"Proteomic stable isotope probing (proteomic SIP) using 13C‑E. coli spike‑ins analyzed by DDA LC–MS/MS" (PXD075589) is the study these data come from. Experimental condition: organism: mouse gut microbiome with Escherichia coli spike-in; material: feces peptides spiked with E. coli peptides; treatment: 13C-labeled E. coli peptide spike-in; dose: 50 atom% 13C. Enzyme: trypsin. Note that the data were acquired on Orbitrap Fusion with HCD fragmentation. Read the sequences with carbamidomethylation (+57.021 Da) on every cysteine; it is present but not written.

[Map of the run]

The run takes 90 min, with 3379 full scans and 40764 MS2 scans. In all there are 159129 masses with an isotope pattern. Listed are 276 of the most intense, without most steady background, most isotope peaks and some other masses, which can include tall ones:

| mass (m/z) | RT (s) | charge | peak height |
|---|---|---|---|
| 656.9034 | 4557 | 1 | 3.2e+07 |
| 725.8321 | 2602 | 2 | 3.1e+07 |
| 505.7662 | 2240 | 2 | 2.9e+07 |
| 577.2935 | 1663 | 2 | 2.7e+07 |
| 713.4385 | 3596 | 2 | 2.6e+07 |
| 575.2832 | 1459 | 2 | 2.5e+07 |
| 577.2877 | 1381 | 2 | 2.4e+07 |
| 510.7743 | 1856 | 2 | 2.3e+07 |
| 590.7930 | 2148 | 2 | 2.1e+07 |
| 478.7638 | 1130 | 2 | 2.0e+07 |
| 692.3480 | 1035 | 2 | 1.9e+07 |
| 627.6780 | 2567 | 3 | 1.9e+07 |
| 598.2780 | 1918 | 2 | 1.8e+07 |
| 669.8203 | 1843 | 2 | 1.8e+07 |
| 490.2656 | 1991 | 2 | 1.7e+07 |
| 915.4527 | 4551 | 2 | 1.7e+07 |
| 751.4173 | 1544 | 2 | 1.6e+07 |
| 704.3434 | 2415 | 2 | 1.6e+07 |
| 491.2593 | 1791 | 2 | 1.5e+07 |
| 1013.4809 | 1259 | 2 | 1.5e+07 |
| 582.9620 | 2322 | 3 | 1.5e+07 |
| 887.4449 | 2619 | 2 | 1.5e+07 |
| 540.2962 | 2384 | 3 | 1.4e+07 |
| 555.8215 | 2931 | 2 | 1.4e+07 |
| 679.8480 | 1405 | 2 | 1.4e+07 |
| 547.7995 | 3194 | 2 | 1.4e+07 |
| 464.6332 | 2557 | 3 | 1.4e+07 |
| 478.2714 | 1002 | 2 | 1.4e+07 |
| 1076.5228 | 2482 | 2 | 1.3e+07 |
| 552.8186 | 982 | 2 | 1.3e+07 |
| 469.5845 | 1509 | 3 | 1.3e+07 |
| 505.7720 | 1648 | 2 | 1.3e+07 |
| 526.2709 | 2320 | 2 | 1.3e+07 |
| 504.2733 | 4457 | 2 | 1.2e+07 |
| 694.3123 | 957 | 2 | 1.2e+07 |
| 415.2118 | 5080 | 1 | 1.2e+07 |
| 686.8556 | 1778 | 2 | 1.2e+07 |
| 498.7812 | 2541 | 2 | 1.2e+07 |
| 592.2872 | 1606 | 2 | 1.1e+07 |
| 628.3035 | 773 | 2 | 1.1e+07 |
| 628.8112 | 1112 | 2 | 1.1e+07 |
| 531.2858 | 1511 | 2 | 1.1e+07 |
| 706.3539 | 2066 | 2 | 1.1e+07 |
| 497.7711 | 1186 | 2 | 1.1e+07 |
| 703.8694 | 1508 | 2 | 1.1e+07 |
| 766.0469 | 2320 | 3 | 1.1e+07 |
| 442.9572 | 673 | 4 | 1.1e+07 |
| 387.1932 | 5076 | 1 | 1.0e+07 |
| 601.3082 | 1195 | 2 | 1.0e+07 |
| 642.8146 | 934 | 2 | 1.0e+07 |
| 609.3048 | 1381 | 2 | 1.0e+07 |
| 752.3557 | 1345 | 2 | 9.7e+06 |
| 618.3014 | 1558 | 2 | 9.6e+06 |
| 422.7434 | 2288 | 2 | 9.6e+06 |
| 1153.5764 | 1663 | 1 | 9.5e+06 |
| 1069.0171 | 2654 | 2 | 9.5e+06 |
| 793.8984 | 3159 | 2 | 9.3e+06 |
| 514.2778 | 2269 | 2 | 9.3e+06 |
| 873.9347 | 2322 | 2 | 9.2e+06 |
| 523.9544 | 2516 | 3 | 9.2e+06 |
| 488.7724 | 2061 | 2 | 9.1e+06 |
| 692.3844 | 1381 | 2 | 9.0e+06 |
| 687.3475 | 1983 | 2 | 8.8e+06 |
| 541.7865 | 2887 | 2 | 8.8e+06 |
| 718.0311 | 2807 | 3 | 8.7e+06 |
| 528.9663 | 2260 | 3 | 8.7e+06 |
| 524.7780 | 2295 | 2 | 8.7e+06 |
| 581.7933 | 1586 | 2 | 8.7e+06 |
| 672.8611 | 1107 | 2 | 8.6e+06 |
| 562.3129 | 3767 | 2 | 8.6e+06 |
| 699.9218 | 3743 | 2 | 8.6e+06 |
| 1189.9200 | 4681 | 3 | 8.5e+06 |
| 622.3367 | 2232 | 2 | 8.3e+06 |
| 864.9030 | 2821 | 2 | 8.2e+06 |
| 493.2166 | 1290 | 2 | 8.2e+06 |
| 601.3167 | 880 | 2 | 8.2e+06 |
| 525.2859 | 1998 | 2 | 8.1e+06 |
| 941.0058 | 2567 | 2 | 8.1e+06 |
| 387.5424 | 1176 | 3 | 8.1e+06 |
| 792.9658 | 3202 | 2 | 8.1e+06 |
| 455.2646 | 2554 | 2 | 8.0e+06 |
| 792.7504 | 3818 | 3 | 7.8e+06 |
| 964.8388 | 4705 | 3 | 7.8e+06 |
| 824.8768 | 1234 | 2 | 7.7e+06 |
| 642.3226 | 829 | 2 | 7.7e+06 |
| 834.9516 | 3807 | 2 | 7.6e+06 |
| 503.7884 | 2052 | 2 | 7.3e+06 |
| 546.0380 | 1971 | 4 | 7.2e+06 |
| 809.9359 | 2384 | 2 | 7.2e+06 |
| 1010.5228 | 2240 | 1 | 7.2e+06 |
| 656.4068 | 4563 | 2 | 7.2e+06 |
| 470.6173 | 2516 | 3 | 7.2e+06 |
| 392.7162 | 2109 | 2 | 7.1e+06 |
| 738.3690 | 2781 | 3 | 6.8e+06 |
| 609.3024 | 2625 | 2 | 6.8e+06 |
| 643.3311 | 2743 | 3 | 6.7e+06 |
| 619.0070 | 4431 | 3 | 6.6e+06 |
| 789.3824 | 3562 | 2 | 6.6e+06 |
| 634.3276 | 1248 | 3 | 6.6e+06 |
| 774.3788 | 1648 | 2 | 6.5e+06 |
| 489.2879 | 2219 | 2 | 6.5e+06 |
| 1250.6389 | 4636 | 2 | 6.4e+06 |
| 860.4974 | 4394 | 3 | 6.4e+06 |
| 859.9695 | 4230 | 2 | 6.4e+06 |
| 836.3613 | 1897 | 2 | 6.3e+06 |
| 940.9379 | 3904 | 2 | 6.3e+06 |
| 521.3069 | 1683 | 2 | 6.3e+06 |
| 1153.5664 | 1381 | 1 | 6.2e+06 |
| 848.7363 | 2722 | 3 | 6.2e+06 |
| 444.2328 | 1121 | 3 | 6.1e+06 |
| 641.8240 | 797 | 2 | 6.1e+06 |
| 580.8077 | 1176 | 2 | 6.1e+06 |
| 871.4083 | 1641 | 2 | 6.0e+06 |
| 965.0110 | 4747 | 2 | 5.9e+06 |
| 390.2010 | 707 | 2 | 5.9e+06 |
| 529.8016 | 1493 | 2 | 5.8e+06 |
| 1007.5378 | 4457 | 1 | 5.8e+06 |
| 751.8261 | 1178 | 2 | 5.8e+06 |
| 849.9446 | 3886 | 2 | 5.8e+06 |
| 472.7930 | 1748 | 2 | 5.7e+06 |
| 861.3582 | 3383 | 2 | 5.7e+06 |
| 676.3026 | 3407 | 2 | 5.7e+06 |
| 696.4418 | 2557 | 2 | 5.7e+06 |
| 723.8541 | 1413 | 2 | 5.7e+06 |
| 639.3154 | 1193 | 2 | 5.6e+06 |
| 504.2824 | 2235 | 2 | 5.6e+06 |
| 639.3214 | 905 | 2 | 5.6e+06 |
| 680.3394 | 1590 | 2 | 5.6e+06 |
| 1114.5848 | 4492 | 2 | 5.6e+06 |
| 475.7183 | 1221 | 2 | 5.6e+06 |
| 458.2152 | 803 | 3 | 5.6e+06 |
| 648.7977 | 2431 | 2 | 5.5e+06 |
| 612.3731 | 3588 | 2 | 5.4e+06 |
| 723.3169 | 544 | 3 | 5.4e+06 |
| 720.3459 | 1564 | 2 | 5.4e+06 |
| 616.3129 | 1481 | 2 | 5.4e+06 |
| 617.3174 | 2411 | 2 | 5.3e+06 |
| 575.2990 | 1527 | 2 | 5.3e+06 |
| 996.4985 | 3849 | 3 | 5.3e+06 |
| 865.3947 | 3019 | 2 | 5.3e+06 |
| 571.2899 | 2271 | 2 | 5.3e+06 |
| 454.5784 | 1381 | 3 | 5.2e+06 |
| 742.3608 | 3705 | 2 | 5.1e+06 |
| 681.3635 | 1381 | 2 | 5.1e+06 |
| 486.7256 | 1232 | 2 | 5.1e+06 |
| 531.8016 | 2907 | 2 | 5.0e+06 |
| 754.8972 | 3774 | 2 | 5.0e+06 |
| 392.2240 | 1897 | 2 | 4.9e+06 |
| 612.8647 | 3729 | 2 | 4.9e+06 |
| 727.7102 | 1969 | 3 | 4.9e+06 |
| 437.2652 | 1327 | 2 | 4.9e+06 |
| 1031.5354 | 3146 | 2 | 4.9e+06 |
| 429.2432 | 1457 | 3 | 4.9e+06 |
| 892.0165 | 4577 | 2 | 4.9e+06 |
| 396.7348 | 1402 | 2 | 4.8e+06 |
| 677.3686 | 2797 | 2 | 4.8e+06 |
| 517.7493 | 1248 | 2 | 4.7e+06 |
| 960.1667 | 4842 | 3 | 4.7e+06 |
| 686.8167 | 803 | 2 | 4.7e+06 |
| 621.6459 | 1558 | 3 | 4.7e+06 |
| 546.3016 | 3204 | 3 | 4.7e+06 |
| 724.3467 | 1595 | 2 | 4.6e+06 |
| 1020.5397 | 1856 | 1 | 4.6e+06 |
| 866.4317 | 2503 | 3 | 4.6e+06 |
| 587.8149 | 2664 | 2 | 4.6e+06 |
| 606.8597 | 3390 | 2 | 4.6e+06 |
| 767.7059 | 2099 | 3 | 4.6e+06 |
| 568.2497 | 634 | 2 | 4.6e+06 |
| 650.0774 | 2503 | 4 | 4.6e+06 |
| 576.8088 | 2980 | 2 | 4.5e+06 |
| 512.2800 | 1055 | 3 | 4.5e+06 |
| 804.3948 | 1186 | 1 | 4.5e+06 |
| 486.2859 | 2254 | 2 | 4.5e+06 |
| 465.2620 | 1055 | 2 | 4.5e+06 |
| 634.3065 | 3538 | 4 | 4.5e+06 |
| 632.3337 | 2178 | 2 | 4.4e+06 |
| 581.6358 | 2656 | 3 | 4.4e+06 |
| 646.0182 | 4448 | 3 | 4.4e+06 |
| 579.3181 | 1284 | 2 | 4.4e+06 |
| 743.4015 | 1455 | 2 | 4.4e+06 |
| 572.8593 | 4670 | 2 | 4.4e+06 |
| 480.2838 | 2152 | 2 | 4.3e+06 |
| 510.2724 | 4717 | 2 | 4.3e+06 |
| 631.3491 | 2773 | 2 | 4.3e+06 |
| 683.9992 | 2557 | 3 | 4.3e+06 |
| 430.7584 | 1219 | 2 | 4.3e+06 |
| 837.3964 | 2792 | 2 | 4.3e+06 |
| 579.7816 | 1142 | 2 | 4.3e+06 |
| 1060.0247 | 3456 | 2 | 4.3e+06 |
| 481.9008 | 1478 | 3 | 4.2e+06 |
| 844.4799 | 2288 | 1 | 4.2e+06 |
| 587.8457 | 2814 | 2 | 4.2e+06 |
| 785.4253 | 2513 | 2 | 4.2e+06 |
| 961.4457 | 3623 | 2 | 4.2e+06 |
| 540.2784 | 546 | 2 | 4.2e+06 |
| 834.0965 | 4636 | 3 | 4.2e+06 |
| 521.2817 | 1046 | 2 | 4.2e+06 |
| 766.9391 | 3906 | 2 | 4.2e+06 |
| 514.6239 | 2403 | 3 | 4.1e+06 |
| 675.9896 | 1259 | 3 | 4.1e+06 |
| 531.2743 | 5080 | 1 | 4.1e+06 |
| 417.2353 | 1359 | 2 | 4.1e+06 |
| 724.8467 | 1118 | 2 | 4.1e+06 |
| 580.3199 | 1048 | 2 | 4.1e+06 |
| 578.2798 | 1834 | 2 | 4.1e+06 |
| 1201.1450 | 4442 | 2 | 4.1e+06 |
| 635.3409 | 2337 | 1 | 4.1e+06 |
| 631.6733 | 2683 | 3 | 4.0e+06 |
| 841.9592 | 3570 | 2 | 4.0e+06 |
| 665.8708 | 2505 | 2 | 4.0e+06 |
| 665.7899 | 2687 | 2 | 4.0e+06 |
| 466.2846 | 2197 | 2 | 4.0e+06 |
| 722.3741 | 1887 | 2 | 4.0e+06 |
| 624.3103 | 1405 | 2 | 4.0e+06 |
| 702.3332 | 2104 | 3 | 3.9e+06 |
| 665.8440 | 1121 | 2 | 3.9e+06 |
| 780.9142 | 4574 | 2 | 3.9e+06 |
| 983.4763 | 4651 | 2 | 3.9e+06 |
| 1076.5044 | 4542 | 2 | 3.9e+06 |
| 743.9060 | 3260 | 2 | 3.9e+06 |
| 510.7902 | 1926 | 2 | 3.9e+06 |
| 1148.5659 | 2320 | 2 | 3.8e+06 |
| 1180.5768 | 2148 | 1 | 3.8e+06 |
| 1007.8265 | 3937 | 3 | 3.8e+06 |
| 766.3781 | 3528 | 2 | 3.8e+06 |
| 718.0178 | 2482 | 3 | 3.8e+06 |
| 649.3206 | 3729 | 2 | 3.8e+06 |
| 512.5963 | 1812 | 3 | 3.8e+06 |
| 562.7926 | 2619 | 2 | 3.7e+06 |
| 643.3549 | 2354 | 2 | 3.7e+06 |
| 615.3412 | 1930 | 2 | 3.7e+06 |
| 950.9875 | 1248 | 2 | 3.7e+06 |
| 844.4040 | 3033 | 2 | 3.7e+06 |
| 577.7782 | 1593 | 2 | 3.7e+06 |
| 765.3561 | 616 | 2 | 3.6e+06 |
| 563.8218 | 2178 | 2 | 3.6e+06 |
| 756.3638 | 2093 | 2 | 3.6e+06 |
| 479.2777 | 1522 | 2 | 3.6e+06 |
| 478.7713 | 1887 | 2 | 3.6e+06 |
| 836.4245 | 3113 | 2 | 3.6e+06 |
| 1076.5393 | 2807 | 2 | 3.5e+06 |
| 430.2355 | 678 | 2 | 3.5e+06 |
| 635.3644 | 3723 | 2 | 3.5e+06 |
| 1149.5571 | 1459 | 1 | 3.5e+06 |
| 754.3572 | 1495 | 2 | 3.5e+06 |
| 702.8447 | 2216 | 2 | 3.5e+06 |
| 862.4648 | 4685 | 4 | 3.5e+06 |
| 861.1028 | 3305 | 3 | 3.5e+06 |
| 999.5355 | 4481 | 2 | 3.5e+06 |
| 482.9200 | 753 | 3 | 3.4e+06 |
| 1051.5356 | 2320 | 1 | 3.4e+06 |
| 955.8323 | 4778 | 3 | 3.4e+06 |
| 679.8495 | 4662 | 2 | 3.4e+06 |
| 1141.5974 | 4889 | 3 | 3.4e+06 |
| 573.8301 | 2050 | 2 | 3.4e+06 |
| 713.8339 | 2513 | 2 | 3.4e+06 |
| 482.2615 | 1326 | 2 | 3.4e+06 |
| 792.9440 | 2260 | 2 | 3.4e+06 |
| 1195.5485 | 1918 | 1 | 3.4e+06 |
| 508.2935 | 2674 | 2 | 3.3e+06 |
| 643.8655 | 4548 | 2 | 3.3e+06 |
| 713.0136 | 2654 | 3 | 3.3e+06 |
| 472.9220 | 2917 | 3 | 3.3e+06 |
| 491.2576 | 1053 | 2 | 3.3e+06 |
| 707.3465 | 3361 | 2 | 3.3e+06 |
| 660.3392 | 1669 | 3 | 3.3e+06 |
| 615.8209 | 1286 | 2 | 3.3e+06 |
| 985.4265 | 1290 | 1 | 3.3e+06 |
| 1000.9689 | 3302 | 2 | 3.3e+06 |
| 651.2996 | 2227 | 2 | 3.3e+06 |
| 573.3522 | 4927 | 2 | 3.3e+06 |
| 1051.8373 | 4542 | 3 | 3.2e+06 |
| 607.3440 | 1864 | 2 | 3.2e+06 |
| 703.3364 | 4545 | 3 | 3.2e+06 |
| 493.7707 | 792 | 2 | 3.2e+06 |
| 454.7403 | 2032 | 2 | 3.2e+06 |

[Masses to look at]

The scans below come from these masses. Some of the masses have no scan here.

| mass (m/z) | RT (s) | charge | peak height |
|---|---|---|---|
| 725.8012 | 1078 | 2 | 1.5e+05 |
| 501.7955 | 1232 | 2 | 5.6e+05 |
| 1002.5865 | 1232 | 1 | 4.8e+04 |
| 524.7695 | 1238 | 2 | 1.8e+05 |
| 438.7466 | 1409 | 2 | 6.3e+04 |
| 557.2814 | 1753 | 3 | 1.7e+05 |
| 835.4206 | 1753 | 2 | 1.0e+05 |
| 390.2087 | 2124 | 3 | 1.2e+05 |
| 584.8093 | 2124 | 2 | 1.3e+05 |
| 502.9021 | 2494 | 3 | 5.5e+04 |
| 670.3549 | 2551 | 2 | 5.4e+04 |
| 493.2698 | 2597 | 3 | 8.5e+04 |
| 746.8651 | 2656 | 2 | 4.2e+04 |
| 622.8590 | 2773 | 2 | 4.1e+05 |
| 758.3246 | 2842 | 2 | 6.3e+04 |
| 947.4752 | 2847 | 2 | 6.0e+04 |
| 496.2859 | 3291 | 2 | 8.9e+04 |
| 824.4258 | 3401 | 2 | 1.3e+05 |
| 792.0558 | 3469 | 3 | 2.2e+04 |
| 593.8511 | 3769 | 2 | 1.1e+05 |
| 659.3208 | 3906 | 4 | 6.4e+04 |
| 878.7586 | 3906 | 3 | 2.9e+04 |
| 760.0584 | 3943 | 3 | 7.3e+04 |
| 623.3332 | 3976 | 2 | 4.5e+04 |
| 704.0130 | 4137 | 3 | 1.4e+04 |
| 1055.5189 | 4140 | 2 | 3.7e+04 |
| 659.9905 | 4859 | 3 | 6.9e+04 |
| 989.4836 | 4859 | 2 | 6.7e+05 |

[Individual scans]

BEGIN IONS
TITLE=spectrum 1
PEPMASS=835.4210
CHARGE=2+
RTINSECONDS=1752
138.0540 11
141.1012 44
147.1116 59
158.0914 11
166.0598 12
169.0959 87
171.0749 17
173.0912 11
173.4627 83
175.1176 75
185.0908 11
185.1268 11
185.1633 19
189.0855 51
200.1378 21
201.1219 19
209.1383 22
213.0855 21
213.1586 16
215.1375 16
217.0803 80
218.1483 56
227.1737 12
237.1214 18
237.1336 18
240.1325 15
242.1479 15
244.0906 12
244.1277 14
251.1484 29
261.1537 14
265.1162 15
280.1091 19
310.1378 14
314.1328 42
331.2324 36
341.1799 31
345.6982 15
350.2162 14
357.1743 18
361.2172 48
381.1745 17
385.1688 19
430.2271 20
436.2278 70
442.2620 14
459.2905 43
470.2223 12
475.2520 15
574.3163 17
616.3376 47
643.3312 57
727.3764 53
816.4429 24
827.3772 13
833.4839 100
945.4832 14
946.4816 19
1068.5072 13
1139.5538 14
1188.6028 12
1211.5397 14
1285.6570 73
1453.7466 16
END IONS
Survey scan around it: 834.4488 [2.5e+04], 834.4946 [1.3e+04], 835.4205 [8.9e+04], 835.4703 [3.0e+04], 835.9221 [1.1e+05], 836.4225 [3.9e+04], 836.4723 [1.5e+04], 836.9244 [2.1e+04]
Top hit: SEPAPDKEELDQLAK
Confidence: 99%
Other contenders: none in contention
Ions assigned: 217.08 = b2, 1285.66 = y11, 147.11 = y1, 643.33 = y11^2, 218.15 = y2, 727.38 = y13^2, 189.09 = a2, 459.29 = y4, 314.13 = b3, 331.23 = y3, 341.18 = internal-PDK, 816.44 = y7, 200.14 = y2-18, 385.17 = b4, 201.12 = y2-17, 357.17 = a4, 381.17 = internal-PAPD, 574.32 = y5, 1453.75 = y13, 1211.54 = b11, 442.26 = y4-17, 945.48 = y8, 470.22 = internal-PDKE, 1188.60 = y10

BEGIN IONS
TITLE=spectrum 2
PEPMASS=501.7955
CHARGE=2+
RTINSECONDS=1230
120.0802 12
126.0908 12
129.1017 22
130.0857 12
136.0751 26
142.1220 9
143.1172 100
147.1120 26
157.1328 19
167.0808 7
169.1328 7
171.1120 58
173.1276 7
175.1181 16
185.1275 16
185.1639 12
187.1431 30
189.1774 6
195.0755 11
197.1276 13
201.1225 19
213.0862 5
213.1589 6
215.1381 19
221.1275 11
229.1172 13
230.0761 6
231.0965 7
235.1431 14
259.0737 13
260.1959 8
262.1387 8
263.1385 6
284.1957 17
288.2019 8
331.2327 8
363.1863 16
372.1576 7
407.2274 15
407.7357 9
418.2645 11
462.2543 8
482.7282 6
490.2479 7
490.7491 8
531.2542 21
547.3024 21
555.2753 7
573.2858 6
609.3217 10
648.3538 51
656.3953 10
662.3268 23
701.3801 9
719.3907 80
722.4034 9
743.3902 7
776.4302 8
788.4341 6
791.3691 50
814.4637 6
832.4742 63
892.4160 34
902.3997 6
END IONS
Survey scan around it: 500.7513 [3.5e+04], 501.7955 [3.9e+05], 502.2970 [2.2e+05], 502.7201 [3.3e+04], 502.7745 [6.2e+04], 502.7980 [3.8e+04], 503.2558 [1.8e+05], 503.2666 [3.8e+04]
Top hit: AVIATESALK
Confidence: 99%
Other contenders: none in contention
Ions assigned: 143.12 = a2, 719.39 = y7, 832.47 = y8, 171.11 = b2, 648.35 = y6, 147.11 = y1, 129.10 = y1-18, 547.30 = y5, 157.13 = internal-IA-28, 284.20 = b3, 185.13 = internal-IA, 130.09 = y1-17, 185.16 = internal-VI-28, 418.26 = y4, 407.74 = y8-18^2, 701.38 = y7-18, 260.20 = y2, 331.23 = y3, 231.10 = internal-TE, 743.39 = b8, 213.16 = internal-VI, 814.46 = y8-18, 213.09 = internal-TE-18

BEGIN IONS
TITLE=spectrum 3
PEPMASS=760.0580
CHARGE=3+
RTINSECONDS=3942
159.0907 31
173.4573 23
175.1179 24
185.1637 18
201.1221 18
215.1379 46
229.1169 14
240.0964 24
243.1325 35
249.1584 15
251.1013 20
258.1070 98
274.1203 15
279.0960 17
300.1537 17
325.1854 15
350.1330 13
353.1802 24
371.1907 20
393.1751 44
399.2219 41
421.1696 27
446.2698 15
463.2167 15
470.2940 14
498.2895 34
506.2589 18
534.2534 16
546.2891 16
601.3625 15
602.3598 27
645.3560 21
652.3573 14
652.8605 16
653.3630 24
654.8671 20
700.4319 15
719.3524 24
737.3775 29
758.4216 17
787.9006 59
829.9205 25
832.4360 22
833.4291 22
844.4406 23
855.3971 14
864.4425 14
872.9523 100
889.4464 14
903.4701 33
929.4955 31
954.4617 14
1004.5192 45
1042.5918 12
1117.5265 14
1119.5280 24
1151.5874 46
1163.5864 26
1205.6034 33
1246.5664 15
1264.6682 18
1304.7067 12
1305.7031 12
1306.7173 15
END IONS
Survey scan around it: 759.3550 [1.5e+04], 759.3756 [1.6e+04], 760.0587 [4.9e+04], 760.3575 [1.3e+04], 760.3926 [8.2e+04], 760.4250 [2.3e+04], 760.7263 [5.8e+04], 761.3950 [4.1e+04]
Top hit: AADYLGLTGNTDEEKVEALIR
Confidence: 90%
Other contenders: none in contention
Ions assigned: 872.95 = y16^2, 258.11 = b3, 787.90 = y14^2, 393.18 = a4, 929.50 = y17^2, 737.38 = y13^2, 421.17 = b4, 240.10 = b3-18, 175.12 = y1, 844.44 = y15^2, 506.26 = a5, 300.15 = internal-VEA, 534.25 = b5, 601.36 = y5, 463.22 = internal-ADYL, 700.43 = y6, 864.44 = y16-17^2, 350.13 = internal-ADY

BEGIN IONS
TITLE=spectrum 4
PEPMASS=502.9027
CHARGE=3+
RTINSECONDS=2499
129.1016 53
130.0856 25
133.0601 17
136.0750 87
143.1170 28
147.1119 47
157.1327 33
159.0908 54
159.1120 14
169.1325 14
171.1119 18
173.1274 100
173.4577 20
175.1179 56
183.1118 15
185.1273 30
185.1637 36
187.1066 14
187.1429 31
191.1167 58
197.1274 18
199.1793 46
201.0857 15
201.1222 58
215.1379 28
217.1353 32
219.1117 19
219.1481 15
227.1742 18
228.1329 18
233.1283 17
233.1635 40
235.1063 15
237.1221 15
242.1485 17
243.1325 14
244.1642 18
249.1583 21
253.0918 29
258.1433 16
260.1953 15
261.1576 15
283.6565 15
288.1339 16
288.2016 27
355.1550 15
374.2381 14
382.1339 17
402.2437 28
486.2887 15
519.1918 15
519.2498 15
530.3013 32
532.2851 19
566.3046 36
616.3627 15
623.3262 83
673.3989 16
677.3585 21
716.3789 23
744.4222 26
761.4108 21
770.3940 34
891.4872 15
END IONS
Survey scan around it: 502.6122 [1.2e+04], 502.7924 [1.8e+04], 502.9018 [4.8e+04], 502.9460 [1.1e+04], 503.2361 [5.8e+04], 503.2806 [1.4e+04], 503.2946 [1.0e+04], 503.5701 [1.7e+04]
Top hit: AFHDEHFGPFFR
Confidence: 90%
Other contenders: none in contention
Ions assigned: 623.33 = y5, 191.12 = a2, 175.12 = y1, 566.30 = y4, 770.39 = y6, 219.11 = b2, 283.66 = y4^2

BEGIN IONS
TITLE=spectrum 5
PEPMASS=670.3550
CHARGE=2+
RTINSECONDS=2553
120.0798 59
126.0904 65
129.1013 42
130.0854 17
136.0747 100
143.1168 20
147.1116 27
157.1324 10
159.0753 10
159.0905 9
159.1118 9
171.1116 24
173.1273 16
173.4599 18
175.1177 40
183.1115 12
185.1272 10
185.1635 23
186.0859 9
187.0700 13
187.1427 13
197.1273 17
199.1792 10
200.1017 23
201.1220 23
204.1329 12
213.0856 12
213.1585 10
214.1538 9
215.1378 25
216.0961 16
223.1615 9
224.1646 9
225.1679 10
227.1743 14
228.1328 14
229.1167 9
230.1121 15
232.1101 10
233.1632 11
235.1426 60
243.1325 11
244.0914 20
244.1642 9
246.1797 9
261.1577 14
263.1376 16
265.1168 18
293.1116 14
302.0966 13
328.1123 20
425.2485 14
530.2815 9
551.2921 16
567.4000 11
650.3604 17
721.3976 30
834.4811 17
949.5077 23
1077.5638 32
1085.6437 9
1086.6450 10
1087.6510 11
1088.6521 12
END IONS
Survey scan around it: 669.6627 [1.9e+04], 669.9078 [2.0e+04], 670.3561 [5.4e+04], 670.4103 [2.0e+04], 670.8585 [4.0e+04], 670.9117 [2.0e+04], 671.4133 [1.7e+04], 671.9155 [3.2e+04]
Top hit: YVQDLAVQTFR
Confidence: 99%
Other contenders: none in contention
Ions assigned: 136.07 = imm. Y, 235.14 = a2, 120.08 = imm. F, 175.12 = y1, 1077.56 = y9, 721.40 = y6, 949.51 = y8, 834.48 = y7, 650.36 = y5, 263.14 = b2, 551.29 = y4, 530.28 = y9-18^2

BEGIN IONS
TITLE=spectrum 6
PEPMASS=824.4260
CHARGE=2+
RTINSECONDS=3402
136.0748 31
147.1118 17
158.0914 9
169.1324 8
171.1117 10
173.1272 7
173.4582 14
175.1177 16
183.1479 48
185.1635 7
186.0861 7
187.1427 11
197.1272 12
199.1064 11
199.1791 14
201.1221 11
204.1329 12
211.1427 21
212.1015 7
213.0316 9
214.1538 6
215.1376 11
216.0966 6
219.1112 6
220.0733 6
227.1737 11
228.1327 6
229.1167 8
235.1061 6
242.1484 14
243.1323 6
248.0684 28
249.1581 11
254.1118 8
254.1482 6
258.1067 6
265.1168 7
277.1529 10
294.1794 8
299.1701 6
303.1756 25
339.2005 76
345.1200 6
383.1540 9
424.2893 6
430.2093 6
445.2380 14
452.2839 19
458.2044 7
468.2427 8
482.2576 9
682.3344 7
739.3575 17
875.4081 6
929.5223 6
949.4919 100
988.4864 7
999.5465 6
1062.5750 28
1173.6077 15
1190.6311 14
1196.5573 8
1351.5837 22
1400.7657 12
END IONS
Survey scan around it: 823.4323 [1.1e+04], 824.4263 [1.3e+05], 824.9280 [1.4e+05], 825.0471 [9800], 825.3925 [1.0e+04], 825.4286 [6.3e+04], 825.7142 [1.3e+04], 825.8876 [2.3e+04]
Top hit: SCPIQLPIGAESTFK
Confidence: 99%
Other contenders: none in contention
Ions assigned: 949.49 = y9, 339.20 = internal-PIQ, 1062.58 = y10, 248.07 = b2, 452.28 = internal-PIQL, 739.36 = y7, 147.11 = y1, 1173.61 = y11-17, 1190.63 = y11, 242.15 = internal-IGA, 1400.77 = y13, 277.15 = y2-17, 482.26 = y4, 294.18 = y2, 468.24 = internal-PIGAE, 458.20 = b4, 682.33 = y6, 430.21 = a4, 258.11 = internal-GAE, 220.07 = a2, 345.12 = b3

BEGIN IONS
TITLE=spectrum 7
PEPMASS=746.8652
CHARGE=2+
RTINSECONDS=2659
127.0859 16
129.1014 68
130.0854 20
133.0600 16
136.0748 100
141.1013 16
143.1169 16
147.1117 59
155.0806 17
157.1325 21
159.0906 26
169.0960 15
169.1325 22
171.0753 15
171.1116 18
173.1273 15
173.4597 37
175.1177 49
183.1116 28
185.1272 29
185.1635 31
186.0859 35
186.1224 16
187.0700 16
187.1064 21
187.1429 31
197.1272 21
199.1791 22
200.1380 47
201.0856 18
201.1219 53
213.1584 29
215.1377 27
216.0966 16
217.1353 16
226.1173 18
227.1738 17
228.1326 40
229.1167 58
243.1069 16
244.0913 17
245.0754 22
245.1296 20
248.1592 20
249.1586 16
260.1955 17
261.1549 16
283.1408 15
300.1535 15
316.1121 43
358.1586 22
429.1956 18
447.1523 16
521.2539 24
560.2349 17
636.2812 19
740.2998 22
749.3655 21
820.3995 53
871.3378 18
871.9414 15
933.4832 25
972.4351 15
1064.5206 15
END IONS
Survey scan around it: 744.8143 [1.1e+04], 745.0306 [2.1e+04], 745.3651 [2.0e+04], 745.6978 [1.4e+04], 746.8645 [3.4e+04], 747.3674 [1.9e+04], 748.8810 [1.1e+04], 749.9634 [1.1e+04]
Top hit: IDEAMIALDGTDTK
Confidence: 99%
Other contenders: none in contention
Ions assigned: 129.10 = y1-18, 147.11 = y1, 229.12 = b2, 201.12 = a2, 820.40 = y8, 316.11 = internal-DEA, 933.48 = y9, 521.25 = y5, 358.16 = b3, 749.37 = y7, 130.09 = y1-17, 248.16 = y2, 636.28 = y6, 429.20 = b4, 560.23 = b5, 447.15 = internal-DEAM, 300.15 = internal-ALD, 1064.52 = y10

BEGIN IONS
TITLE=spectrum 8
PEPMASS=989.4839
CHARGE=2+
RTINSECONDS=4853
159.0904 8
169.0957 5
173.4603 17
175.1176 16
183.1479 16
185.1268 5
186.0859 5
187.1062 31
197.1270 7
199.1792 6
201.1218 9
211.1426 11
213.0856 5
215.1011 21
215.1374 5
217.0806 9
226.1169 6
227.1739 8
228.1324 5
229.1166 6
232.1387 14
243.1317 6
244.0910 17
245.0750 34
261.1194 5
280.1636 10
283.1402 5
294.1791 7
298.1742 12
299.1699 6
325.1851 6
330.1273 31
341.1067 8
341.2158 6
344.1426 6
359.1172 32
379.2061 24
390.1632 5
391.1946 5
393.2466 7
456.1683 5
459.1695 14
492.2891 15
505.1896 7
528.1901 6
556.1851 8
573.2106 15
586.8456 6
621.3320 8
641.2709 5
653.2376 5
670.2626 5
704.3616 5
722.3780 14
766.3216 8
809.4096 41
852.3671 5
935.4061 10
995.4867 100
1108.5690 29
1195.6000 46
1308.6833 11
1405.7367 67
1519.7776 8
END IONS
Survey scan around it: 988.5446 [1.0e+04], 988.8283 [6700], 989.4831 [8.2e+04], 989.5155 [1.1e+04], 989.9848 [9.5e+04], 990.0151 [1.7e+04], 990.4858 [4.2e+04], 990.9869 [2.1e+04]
Top hit: DVDENPLSIWSTEIFGR
Confidence: 99%
Other contenders: none in contention
Ions assigned: 995.49 = y8, 1405.74 = y12, 1195.60 = y10, 809.41 = y7, 245.08 = internal-DE, 359.12 = internal-DEN, 187.11 = a2, 330.13 = b3, 1108.57 = y9, 379.21 = y3, 215.10 = b2, 244.09 = internal-EN, 183.15 = internal-PL-28, 175.12 = y1, 492.29 = y4, 573.21 = b5, 722.38 = y6, 459.17 = b4, 232.14 = y2, 298.17 = internal-PLS, 1308.68 = y11, 211.14 = internal-PL, 280.16 = internal-PLS-18, 217.08 = internal-DE-28, 201.12 = internal-LS, 621.33 = y5, 1519.78 = y13, 556.19 = b5-17, 341.11 = internal-DEN-18, 159.09 = imm. W, 766.32 = b7-17, 325.19 = internal-NPL, 243.13 = internal-EI, 344.14 = internal-VDE, 704.36 = y6-18, 215.14 = internal-EI-28, 653.24 = b6-17, 456.17 = internal-DENP, 670.26 = b6, 852.37 = b8-18

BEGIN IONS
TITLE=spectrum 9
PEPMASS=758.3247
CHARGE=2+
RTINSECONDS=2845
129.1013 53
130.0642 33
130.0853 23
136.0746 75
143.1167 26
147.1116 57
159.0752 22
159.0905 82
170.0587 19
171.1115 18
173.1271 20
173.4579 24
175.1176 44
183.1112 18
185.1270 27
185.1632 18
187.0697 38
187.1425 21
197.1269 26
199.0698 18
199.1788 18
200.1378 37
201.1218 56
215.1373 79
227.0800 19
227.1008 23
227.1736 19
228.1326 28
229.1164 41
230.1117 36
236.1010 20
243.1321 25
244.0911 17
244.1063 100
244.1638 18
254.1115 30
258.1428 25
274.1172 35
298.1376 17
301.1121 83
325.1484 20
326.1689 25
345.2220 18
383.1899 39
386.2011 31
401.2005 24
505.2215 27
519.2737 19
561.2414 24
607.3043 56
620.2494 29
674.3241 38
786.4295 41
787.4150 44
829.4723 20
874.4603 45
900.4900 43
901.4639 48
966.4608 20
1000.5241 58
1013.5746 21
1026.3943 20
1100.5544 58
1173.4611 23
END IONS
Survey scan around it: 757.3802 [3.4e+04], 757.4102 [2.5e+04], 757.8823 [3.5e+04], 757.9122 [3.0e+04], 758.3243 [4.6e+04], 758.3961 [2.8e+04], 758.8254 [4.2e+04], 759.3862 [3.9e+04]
Top hit: WGVFNEYN(+0.98)NDEK
Confidence: 90%
Other contenders: WGVFN(+0.98)EYNNDEK, probability 5%
Ions assigned for the first candidate: 244.11 = b2, 159.09 = imm. W, 136.07 = imm. Y, 147.11 = y1, 129.10 = y1-18, 620.25 = y5, 505.22 = y4, 258.14 = y2-18, 130.09 = y1-17, 1173.46 = y9, 1026.39 = y8

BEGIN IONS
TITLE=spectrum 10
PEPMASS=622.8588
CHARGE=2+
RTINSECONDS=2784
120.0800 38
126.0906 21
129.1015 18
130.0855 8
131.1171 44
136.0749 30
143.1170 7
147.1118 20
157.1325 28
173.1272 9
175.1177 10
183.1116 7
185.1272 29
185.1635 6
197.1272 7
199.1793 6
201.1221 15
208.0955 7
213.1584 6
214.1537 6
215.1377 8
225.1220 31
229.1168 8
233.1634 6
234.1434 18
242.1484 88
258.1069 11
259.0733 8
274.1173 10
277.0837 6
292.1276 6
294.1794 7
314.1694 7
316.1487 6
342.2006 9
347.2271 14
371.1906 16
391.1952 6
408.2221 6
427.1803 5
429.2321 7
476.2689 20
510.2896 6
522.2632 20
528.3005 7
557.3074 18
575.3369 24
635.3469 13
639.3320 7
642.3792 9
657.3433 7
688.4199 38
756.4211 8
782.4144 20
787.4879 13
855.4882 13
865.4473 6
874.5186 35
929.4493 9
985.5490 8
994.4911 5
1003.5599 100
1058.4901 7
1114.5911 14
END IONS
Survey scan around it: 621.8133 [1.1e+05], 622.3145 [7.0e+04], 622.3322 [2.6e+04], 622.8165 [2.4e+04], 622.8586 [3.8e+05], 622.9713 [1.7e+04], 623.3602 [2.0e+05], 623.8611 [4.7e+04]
Top hit: LQESVIVEISK
Confidence: 99%
Other contenders: none in contention
Ions assigned: 1003.56 = y9, 242.15 = b2, 688.42 = y6, 874.52 = y8, 225.12 = b2-17, 575.34 = y5, 147.11 = y1, 476.27 = y4, 129.10 = y1-18, 557.31 = y10-18^2, 234.14 = y2, 371.19 = b3, 201.12 = internal-IS, 347.23 = y3, 1114.59 = y10-17, 787.49 = y7, 258.11 = internal-QE, 173.13 = internal-IS-28, 342.20 = internal-IVE, 130.09 = y1-17, 985.55 = y9-18, 229.12 = internal-VE, 429.23 = internal-ESVI, 183.11 = internal-IS-18, 185.16 = internal-VI-28, 214.15 = a2, 213.16 = internal-VI, 316.15 = internal-ESV

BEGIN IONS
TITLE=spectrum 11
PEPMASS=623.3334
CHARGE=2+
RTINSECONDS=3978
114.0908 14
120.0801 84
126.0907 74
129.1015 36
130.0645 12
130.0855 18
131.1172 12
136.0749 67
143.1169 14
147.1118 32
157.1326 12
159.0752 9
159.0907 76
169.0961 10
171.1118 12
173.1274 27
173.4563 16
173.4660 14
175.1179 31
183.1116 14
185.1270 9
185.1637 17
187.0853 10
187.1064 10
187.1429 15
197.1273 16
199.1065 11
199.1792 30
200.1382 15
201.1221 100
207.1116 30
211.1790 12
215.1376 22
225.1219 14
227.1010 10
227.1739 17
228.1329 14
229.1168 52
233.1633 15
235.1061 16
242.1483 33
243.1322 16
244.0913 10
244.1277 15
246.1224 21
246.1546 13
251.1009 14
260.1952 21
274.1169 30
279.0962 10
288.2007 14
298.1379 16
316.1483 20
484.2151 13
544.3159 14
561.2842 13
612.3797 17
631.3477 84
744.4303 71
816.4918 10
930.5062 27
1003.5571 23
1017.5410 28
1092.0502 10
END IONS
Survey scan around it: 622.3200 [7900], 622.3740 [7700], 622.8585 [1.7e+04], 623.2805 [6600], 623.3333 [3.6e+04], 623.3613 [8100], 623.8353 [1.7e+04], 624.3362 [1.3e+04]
Top hit: DLSWLSNAALR
Confidence: 99%
Other contenders: none in contention
Ions assigned: 201.12 = a2, 631.35 = y6, 159.09 = imm. W, 744.43 = y7, 229.12 = b2, 175.12 = y1, 1017.54 = y9, 930.51 = y8, 316.15 = b3, 298.14 = b3-18, 288.20 = y2, 544.32 = y5, 484.22 = b4-18

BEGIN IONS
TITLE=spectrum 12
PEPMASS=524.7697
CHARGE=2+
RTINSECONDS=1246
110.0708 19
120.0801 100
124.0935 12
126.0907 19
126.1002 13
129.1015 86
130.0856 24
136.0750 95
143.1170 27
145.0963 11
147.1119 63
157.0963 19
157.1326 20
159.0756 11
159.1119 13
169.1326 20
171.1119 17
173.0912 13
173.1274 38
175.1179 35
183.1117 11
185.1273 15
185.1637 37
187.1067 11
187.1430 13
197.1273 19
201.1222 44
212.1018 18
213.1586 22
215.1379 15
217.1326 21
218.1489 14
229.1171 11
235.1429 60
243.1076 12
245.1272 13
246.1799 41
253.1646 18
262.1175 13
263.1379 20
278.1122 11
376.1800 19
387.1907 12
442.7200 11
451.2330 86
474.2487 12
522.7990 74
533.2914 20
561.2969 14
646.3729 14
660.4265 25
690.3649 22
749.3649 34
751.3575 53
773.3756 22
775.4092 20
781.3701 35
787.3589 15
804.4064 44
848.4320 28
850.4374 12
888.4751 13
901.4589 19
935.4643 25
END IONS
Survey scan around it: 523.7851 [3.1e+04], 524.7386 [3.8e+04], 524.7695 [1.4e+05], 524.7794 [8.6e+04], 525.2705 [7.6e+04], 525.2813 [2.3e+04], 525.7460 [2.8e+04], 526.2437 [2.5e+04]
Top hit: FPNSEVEVK
Confidence: 98%
Other contenders: none in contention
Ions assigned: 120.08 = imm. F, 129.10 = y1-18, 451.23 = y8^2, 147.11 = y1, 804.41 = y7, 246.18 = y2, 130.09 = y1-17, 690.36 = y6, 217.13 = a2, 901.46 = y8, 245.13 = b2, 442.72 = y8-17^2

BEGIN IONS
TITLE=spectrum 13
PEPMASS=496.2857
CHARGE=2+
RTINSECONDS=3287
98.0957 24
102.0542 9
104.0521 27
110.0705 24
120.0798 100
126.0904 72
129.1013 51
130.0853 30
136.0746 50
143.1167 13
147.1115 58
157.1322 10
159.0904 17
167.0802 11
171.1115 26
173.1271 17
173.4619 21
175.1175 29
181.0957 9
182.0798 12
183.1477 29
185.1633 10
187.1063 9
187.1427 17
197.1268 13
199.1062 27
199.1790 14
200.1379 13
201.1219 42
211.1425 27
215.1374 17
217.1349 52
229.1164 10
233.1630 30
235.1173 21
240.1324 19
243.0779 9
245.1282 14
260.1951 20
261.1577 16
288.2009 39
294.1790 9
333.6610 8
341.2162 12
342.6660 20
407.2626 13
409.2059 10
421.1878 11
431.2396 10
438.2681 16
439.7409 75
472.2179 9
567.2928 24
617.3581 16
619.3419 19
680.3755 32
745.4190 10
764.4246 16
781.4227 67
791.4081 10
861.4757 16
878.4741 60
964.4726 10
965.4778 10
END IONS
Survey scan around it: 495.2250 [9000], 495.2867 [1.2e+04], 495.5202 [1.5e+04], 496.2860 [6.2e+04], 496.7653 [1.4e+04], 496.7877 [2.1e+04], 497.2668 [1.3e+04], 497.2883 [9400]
Top hit: IPTLCFLK
Confidence: 99%
Other contenders: none in contention
Ions assigned: 120.08 = imm. F, 439.74 = y7^2, 781.42 = y6, 878.47 = y7, 147.11 = y1, 129.10 = y1-18, 680.38 = y5, 130.09 = y1-17, 183.15 = a2, 211.14 = b2, 567.29 = y4, 260.20 = y2, 407.26 = y3, 421.19 = internal-LCF, 294.18 = b3-18, 472.22 = internal-PTLC

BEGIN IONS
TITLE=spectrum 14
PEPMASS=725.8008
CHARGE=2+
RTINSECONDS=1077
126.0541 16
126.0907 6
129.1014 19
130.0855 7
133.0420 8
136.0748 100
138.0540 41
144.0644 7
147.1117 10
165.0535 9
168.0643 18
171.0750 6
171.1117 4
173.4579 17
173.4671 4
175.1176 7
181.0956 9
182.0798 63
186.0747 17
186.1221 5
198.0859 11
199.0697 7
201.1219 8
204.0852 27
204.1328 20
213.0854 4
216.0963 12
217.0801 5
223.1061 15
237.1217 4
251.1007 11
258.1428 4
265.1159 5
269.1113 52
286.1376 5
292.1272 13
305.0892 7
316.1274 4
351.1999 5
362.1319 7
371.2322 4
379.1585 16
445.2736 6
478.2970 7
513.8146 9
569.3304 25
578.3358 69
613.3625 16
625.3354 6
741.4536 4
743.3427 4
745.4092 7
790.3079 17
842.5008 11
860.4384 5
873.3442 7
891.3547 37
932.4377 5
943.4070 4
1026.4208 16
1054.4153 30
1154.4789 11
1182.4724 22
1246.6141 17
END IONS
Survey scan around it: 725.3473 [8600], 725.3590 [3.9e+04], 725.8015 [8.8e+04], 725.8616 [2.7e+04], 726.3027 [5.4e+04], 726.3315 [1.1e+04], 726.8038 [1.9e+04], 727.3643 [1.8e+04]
Top hit: SGCVRDDTYQSY
Confidence: 99%
Other contenders: none in contention
Ions assigned: 136.07 = imm. Y, 182.08 = y1, 269.11 = y2, 891.35 = b8, 1054.42 = b9, 1182.47 = b10, 790.31 = b7, 379.16 = y3-18, 1026.42 = a9, 1154.48 = a10, 251.10 = y2-18, 133.04 = imm. C(cam), 873.34 = b8-18, 305.09 = b3

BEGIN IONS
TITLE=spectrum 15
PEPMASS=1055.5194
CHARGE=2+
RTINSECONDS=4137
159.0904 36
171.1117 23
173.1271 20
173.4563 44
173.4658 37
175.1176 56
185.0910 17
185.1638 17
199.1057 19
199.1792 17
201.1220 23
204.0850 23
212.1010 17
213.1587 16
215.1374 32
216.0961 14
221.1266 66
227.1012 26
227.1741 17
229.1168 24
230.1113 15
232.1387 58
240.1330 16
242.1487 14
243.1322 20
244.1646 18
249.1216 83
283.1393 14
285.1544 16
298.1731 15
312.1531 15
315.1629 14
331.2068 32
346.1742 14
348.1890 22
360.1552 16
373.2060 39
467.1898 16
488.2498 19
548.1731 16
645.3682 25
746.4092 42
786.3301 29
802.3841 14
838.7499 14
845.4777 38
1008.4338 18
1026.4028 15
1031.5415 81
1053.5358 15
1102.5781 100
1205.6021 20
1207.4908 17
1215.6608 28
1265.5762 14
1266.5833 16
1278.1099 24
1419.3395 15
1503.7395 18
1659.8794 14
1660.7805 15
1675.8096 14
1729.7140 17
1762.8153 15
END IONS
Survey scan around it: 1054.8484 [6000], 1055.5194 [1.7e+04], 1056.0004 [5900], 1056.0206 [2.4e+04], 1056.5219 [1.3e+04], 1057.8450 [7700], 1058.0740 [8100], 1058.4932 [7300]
Top hit: TFVSN(+0.98)GCQIAGEVTNSIVGR
Confidence: 98%
Other contenders: none in contention
Ions assigned: 1102.58 = y11, 249.12 = b2, 1031.54 = y10, 221.13 = a2, 232.14 = y2, 175.12 = y1, 746.41 = y7, 845.48 = y8, 331.21 = y3, 1215.66 = y12, 645.37 = y6, 229.12 = internal-EV, 201.12 = internal-VT, 348.19 = b3, 173.13 = internal-VT-28, 1008.43 = b9, 1503.74 = y14, 185.16 = internal-IV-28, 213.16 = internal-IV, 1762.82 = y17, 216.10 = internal-TN, 242.15 = internal-QI, 315.16 = internal-VTN

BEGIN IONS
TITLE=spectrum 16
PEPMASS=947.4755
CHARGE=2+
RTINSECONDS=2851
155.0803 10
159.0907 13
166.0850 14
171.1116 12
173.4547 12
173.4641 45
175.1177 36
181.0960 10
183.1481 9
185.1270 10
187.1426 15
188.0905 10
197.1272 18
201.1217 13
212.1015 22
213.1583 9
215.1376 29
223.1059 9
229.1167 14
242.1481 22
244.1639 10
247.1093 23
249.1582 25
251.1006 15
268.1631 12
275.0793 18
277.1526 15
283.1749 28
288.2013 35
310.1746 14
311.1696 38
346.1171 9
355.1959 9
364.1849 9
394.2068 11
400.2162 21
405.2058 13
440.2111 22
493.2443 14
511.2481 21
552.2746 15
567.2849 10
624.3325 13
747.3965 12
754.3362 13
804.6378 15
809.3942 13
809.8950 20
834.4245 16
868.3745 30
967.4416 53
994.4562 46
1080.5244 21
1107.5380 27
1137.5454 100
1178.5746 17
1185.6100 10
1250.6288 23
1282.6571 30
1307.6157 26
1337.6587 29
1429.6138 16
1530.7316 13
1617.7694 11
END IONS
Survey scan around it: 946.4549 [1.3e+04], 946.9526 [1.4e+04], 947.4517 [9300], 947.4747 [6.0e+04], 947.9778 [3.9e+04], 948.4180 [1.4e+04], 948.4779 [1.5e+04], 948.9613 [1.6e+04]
Top hit: IYPGGVEAICSGTAITER
Confidence: 99%
Other contenders: none in contention
Ions assigned: 994.46 = y9, 311.17 = internal-PGGV, 175.12 = y1, 1107.54 = y10, 1307.62 = y12, 249.16 = a2, 212.10 = internal-PGG, 440.21 = internal-PGGVE, 511.25 = internal-PGGVEA, 809.90 = y16^2 13C, 1178.57 = y11, 834.42 = y8, 277.15 = b2, 809.39 = y16^2, 405.21 = y3, 747.40 = y7, 1617.77 = y16

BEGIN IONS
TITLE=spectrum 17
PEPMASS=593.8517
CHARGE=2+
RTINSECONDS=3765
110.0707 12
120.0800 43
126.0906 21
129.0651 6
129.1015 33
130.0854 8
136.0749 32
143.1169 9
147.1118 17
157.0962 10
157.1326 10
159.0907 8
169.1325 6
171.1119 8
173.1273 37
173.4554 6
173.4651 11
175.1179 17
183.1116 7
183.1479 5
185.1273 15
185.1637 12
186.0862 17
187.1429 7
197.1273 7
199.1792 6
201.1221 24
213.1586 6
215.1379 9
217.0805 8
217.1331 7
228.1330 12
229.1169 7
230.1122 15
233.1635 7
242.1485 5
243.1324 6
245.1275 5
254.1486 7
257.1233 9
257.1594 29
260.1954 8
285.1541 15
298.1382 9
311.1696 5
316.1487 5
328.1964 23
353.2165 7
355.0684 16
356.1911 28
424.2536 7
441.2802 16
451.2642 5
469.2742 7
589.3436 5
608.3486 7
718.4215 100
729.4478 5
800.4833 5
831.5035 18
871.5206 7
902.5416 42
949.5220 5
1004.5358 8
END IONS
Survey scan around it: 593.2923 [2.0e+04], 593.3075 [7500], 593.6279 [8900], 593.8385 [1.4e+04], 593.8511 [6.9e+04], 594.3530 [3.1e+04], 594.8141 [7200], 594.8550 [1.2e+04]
Top hit: GAGVAIPVFSLR
Confidence: 99%
Other contenders: none in contention
Ions assigned: 718.42 = y6, 120.08 = imm. F, 902.54 = y8, 257.16 = a4, 356.19 = b5, 328.20 = a5, 831.50 = y7, 186.09 = b3, 175.12 = y1, 441.28 = a6, 285.15 = b4, 228.13 = internal-AGV, 469.27 = b6, 129.07 = b2, 451.26 = b6-18

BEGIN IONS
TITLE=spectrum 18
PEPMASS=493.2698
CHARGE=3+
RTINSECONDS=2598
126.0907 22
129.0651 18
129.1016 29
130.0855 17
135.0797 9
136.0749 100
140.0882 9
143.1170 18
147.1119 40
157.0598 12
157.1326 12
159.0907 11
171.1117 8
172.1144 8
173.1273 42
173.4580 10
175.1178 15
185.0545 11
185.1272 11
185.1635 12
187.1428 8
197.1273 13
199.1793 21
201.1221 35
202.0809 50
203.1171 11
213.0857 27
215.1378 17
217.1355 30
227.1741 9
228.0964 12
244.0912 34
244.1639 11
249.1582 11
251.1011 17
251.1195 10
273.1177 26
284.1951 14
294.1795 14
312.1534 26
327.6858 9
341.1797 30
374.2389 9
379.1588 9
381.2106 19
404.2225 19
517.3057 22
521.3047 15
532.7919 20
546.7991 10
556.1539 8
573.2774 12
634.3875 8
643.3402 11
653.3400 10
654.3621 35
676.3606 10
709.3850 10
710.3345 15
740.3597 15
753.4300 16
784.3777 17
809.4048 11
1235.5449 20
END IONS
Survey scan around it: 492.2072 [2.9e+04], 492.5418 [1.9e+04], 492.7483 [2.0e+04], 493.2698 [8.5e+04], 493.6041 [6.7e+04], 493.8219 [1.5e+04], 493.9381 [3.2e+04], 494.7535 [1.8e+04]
Top hit: SNALLGIVHSMAHK
Confidence: 99%
Other contenders: none in contention
Ions assigned: 202.08 = b2, 147.11 = y1, 129.10 = y1-18, 273.12 = b3, 130.09 = y1-17, 710.33 = y6, 573.28 = y5, 185.05 = b2-17, 809.40 = y7, 546.80 = y10^2

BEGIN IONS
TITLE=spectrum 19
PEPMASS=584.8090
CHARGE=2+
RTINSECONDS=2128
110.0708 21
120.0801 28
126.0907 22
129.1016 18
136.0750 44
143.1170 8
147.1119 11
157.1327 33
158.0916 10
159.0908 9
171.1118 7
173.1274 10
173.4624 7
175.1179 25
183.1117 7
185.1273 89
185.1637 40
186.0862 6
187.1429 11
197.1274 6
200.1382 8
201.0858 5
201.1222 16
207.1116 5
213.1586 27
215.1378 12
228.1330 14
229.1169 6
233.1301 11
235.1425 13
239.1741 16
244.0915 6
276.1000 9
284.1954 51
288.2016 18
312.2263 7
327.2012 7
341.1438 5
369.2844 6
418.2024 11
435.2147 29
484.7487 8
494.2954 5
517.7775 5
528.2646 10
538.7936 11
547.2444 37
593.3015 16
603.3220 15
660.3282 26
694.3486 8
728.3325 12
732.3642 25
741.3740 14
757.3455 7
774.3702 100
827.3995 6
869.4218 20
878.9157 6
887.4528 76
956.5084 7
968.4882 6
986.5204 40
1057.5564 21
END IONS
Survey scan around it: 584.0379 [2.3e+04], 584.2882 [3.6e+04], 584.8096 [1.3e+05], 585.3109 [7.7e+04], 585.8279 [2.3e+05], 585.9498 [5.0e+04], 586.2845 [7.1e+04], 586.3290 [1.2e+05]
Top hit: LSVHEWELR
Confidence: 99%
Other contenders: none in contention
Ions assigned: 435.21 = y6^2, 732.36 = y5, 175.12 = y1, 110.07 = imm. H, 869.42 = y6, 288.20 = y2, 201.12 = b2, 603.32 = y4, 158.09 = y1-17, 173.13 = a2, 528.26 = y8^2, 159.09 = imm. W, 484.75 = y7^2, 183.11 = b2-18, 968.49 = y7

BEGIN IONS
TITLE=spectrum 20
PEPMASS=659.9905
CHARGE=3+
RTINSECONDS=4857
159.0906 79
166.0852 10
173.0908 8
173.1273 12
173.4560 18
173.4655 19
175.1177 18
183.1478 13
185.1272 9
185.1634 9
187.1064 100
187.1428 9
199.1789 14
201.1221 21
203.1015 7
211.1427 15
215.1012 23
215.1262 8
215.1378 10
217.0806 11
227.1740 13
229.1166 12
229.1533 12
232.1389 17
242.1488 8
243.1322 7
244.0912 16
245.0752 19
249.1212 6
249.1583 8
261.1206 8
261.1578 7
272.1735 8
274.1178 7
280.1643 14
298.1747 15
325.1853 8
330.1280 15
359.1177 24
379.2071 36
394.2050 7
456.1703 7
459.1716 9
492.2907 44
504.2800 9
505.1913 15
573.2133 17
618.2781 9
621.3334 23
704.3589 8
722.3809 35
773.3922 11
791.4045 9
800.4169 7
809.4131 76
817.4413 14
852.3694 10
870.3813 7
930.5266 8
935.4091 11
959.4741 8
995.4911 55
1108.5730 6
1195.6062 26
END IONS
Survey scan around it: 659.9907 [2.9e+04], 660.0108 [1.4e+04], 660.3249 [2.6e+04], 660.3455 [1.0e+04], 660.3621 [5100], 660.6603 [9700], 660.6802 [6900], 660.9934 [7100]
The same neutral mass as scan 8, at another charge and at about the same time. The peaks in common include that scan's y3, y4, y5, y6, y7, y8, y9 and y10.
Top hit: DVDENPLSIWSTEIFGR
Confidence: 99%
Other contenders: none in contention
Ions assigned: 187.11 = a2, 159.09 = imm. W, 809.41 = y7, 995.49 = y8, 492.29 = y4, 379.21 = y3, 722.38 = y6, 1195.61 = y10, 359.12 = internal-DEN, 215.10 = b2, 621.33 = y5, 201.12 = internal-LS, 245.08 = internal-DE, 175.12 = y1, 232.14 = y2, 573.21 = b5, 244.09 = internal-EN, 211.14 = internal-PL, 298.17 = internal-PLS, 330.13 = b3, 280.16 = internal-PLS-18, 183.15 = internal-PL-28, 173.13 = internal-LS-28, 217.08 = internal-DE-28, 852.37 = b8-18, 215.14 = internal-EI-28, 459.17 = b4, 791.40 = y7-18, 325.19 = internal-NPL, 870.38 = b8, 274.12 = internal-WS, 243.13 = internal-EI, 456.17 = internal-DENP, 261.16 = internal-IF, 1108.57 = y9

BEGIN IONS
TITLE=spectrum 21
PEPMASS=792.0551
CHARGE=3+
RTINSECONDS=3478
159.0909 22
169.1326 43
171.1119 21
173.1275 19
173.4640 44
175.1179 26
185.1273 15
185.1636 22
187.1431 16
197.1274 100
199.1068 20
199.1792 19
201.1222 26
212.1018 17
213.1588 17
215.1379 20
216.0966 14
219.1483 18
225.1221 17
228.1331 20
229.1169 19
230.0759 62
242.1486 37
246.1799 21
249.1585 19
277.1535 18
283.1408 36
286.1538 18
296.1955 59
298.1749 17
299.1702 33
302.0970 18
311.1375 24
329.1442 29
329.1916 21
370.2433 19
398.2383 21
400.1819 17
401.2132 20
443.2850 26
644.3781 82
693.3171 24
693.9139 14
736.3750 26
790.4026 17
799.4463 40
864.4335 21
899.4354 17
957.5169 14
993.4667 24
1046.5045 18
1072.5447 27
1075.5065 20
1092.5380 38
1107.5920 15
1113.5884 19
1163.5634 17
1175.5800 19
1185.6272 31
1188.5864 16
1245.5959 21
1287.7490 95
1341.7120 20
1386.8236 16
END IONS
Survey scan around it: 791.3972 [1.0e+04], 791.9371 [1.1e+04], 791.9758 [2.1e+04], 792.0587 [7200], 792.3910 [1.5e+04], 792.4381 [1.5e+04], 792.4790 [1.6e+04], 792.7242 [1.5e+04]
Top hit: DNVAFVEGPTVAQFYPTHPER
Confidence: 90%
Other contenders: none in contention
Ions assigned: 230.08 = b2, 329.14 = b3, 175.12 = y1, 736.38 = y6, 311.14 = b3-18, 1245.60 = y10, 401.21 = y3, 1046.50 = y8, 286.15 = y2-18, 400.18 = b4, 899.44 = y7

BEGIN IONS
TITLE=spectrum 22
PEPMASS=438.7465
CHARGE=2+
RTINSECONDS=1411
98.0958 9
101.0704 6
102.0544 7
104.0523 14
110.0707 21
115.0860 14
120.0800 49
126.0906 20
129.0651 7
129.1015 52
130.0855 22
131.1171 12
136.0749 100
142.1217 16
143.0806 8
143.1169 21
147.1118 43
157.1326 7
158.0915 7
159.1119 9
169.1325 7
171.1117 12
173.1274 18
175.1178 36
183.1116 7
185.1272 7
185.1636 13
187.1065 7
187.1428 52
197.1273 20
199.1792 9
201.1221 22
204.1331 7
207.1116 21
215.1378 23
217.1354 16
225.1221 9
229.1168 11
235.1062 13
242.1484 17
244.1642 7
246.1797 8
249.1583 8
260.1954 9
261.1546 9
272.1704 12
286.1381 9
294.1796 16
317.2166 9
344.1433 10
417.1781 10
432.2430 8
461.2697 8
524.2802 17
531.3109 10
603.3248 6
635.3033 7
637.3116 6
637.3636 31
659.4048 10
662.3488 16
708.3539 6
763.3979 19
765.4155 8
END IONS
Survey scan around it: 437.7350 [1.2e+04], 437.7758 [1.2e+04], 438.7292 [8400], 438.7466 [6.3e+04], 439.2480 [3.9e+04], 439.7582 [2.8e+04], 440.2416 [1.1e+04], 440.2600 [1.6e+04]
Top hit: ITMVDAVK
Confidence: 99%
Other contenders: none in contention
Ions assigned: 129.10 = y1-18, 187.14 = a2, 147.11 = y1, 215.14 = b2, 130.09 = y1-17, 197.13 = b2-18, 763.40 = y7, 662.35 = y6, 104.05 = imm. M, 417.18 = internal-MVDA, 531.31 = y5, 286.14 = internal-VDA, 317.22 = y3, 246.18 = y2, 432.24 = y4

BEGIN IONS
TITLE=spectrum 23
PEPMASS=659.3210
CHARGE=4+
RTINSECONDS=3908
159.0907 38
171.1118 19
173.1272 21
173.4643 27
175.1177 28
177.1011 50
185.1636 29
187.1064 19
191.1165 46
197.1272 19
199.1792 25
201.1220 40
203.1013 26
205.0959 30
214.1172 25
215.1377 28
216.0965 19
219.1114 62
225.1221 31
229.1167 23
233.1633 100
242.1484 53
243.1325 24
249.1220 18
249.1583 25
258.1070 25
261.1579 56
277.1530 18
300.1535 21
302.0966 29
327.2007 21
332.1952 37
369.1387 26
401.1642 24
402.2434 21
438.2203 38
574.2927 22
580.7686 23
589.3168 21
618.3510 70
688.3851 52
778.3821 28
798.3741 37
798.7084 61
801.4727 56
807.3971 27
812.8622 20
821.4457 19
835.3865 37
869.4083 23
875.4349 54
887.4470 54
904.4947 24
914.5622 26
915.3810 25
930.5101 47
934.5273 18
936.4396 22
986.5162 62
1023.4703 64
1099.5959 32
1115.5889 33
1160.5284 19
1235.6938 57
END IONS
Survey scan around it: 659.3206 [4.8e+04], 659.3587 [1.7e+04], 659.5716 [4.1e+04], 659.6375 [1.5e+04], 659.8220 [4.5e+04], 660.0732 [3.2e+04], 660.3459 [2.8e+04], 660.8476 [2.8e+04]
Top hit: LQGFSHNILETSFHSEFEEINR
Confidence: 90%
Other contenders: none in contention
Ions assigned: 1023.47 = y8, 798.71 = y20^3 13C, 242.15 = b2, 798.37 = y20^3, 225.12 = b2-17, 175.12 = y1, 807.40 = y6, 580.77 = y9^2, 869.41 = y14^2, 936.44 = y7, 402.24 = y3, 812.86 = y13^2, 1160.53 = y9

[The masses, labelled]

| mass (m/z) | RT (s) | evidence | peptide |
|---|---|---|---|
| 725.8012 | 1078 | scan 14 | SGCVRDDTYQSY |
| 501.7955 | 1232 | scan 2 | AVIATESALK |
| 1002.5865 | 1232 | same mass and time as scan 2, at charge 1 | AVIATESALK |
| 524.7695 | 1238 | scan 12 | FPNSEVEVK |
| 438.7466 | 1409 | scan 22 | ITMVDAVK |
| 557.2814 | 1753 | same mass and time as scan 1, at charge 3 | SEPAPDKEELDQLAK |
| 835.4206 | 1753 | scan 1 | SEPAPDKEELDQLAK |
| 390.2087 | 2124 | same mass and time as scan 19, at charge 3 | LSVHEWELR |
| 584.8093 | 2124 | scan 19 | LSVHEWELR |
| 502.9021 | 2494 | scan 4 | AFHDEHFGPFFR |
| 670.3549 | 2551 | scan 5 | YVQDLAVQTFR |
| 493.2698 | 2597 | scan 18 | SNALLGIVHSMAHK |
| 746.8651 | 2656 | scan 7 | IDEAMIALDGTDTK |
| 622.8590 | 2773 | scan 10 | LQESVIVEISK |
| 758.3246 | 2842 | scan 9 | WGVFNEYN(+0.98)NDEK (site uncertain) |
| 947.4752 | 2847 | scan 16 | IYPGGVEAICSGTAITER |
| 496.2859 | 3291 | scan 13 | IPTLCFLK |
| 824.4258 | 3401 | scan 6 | SCPIQLPIGAESTFK |
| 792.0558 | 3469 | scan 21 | DNVAFVEGPTVAQFYPTHPER |
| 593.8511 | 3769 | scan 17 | GAGVAIPVFSLR |
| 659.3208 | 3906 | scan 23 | LQGFSHNILETSFHSEFEEINR |
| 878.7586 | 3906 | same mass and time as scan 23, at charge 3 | LQGFSHNILETSFHSEFEEINR |
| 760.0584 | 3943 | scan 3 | AADYLGLTGNTDEEKVEALIR |
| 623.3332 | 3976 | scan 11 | DLSWLSNAALR |
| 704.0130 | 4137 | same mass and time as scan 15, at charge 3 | TFVSN(+0.98)GCQIAGEVTNSIVGR |
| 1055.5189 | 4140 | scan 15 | TFVSN(+0.98)GCQIAGEVTNSIVGR |
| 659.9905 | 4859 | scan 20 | DVDENPLSIWSTEIFGR |
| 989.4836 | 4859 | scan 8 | DVDENPLSIWSTEIFGR |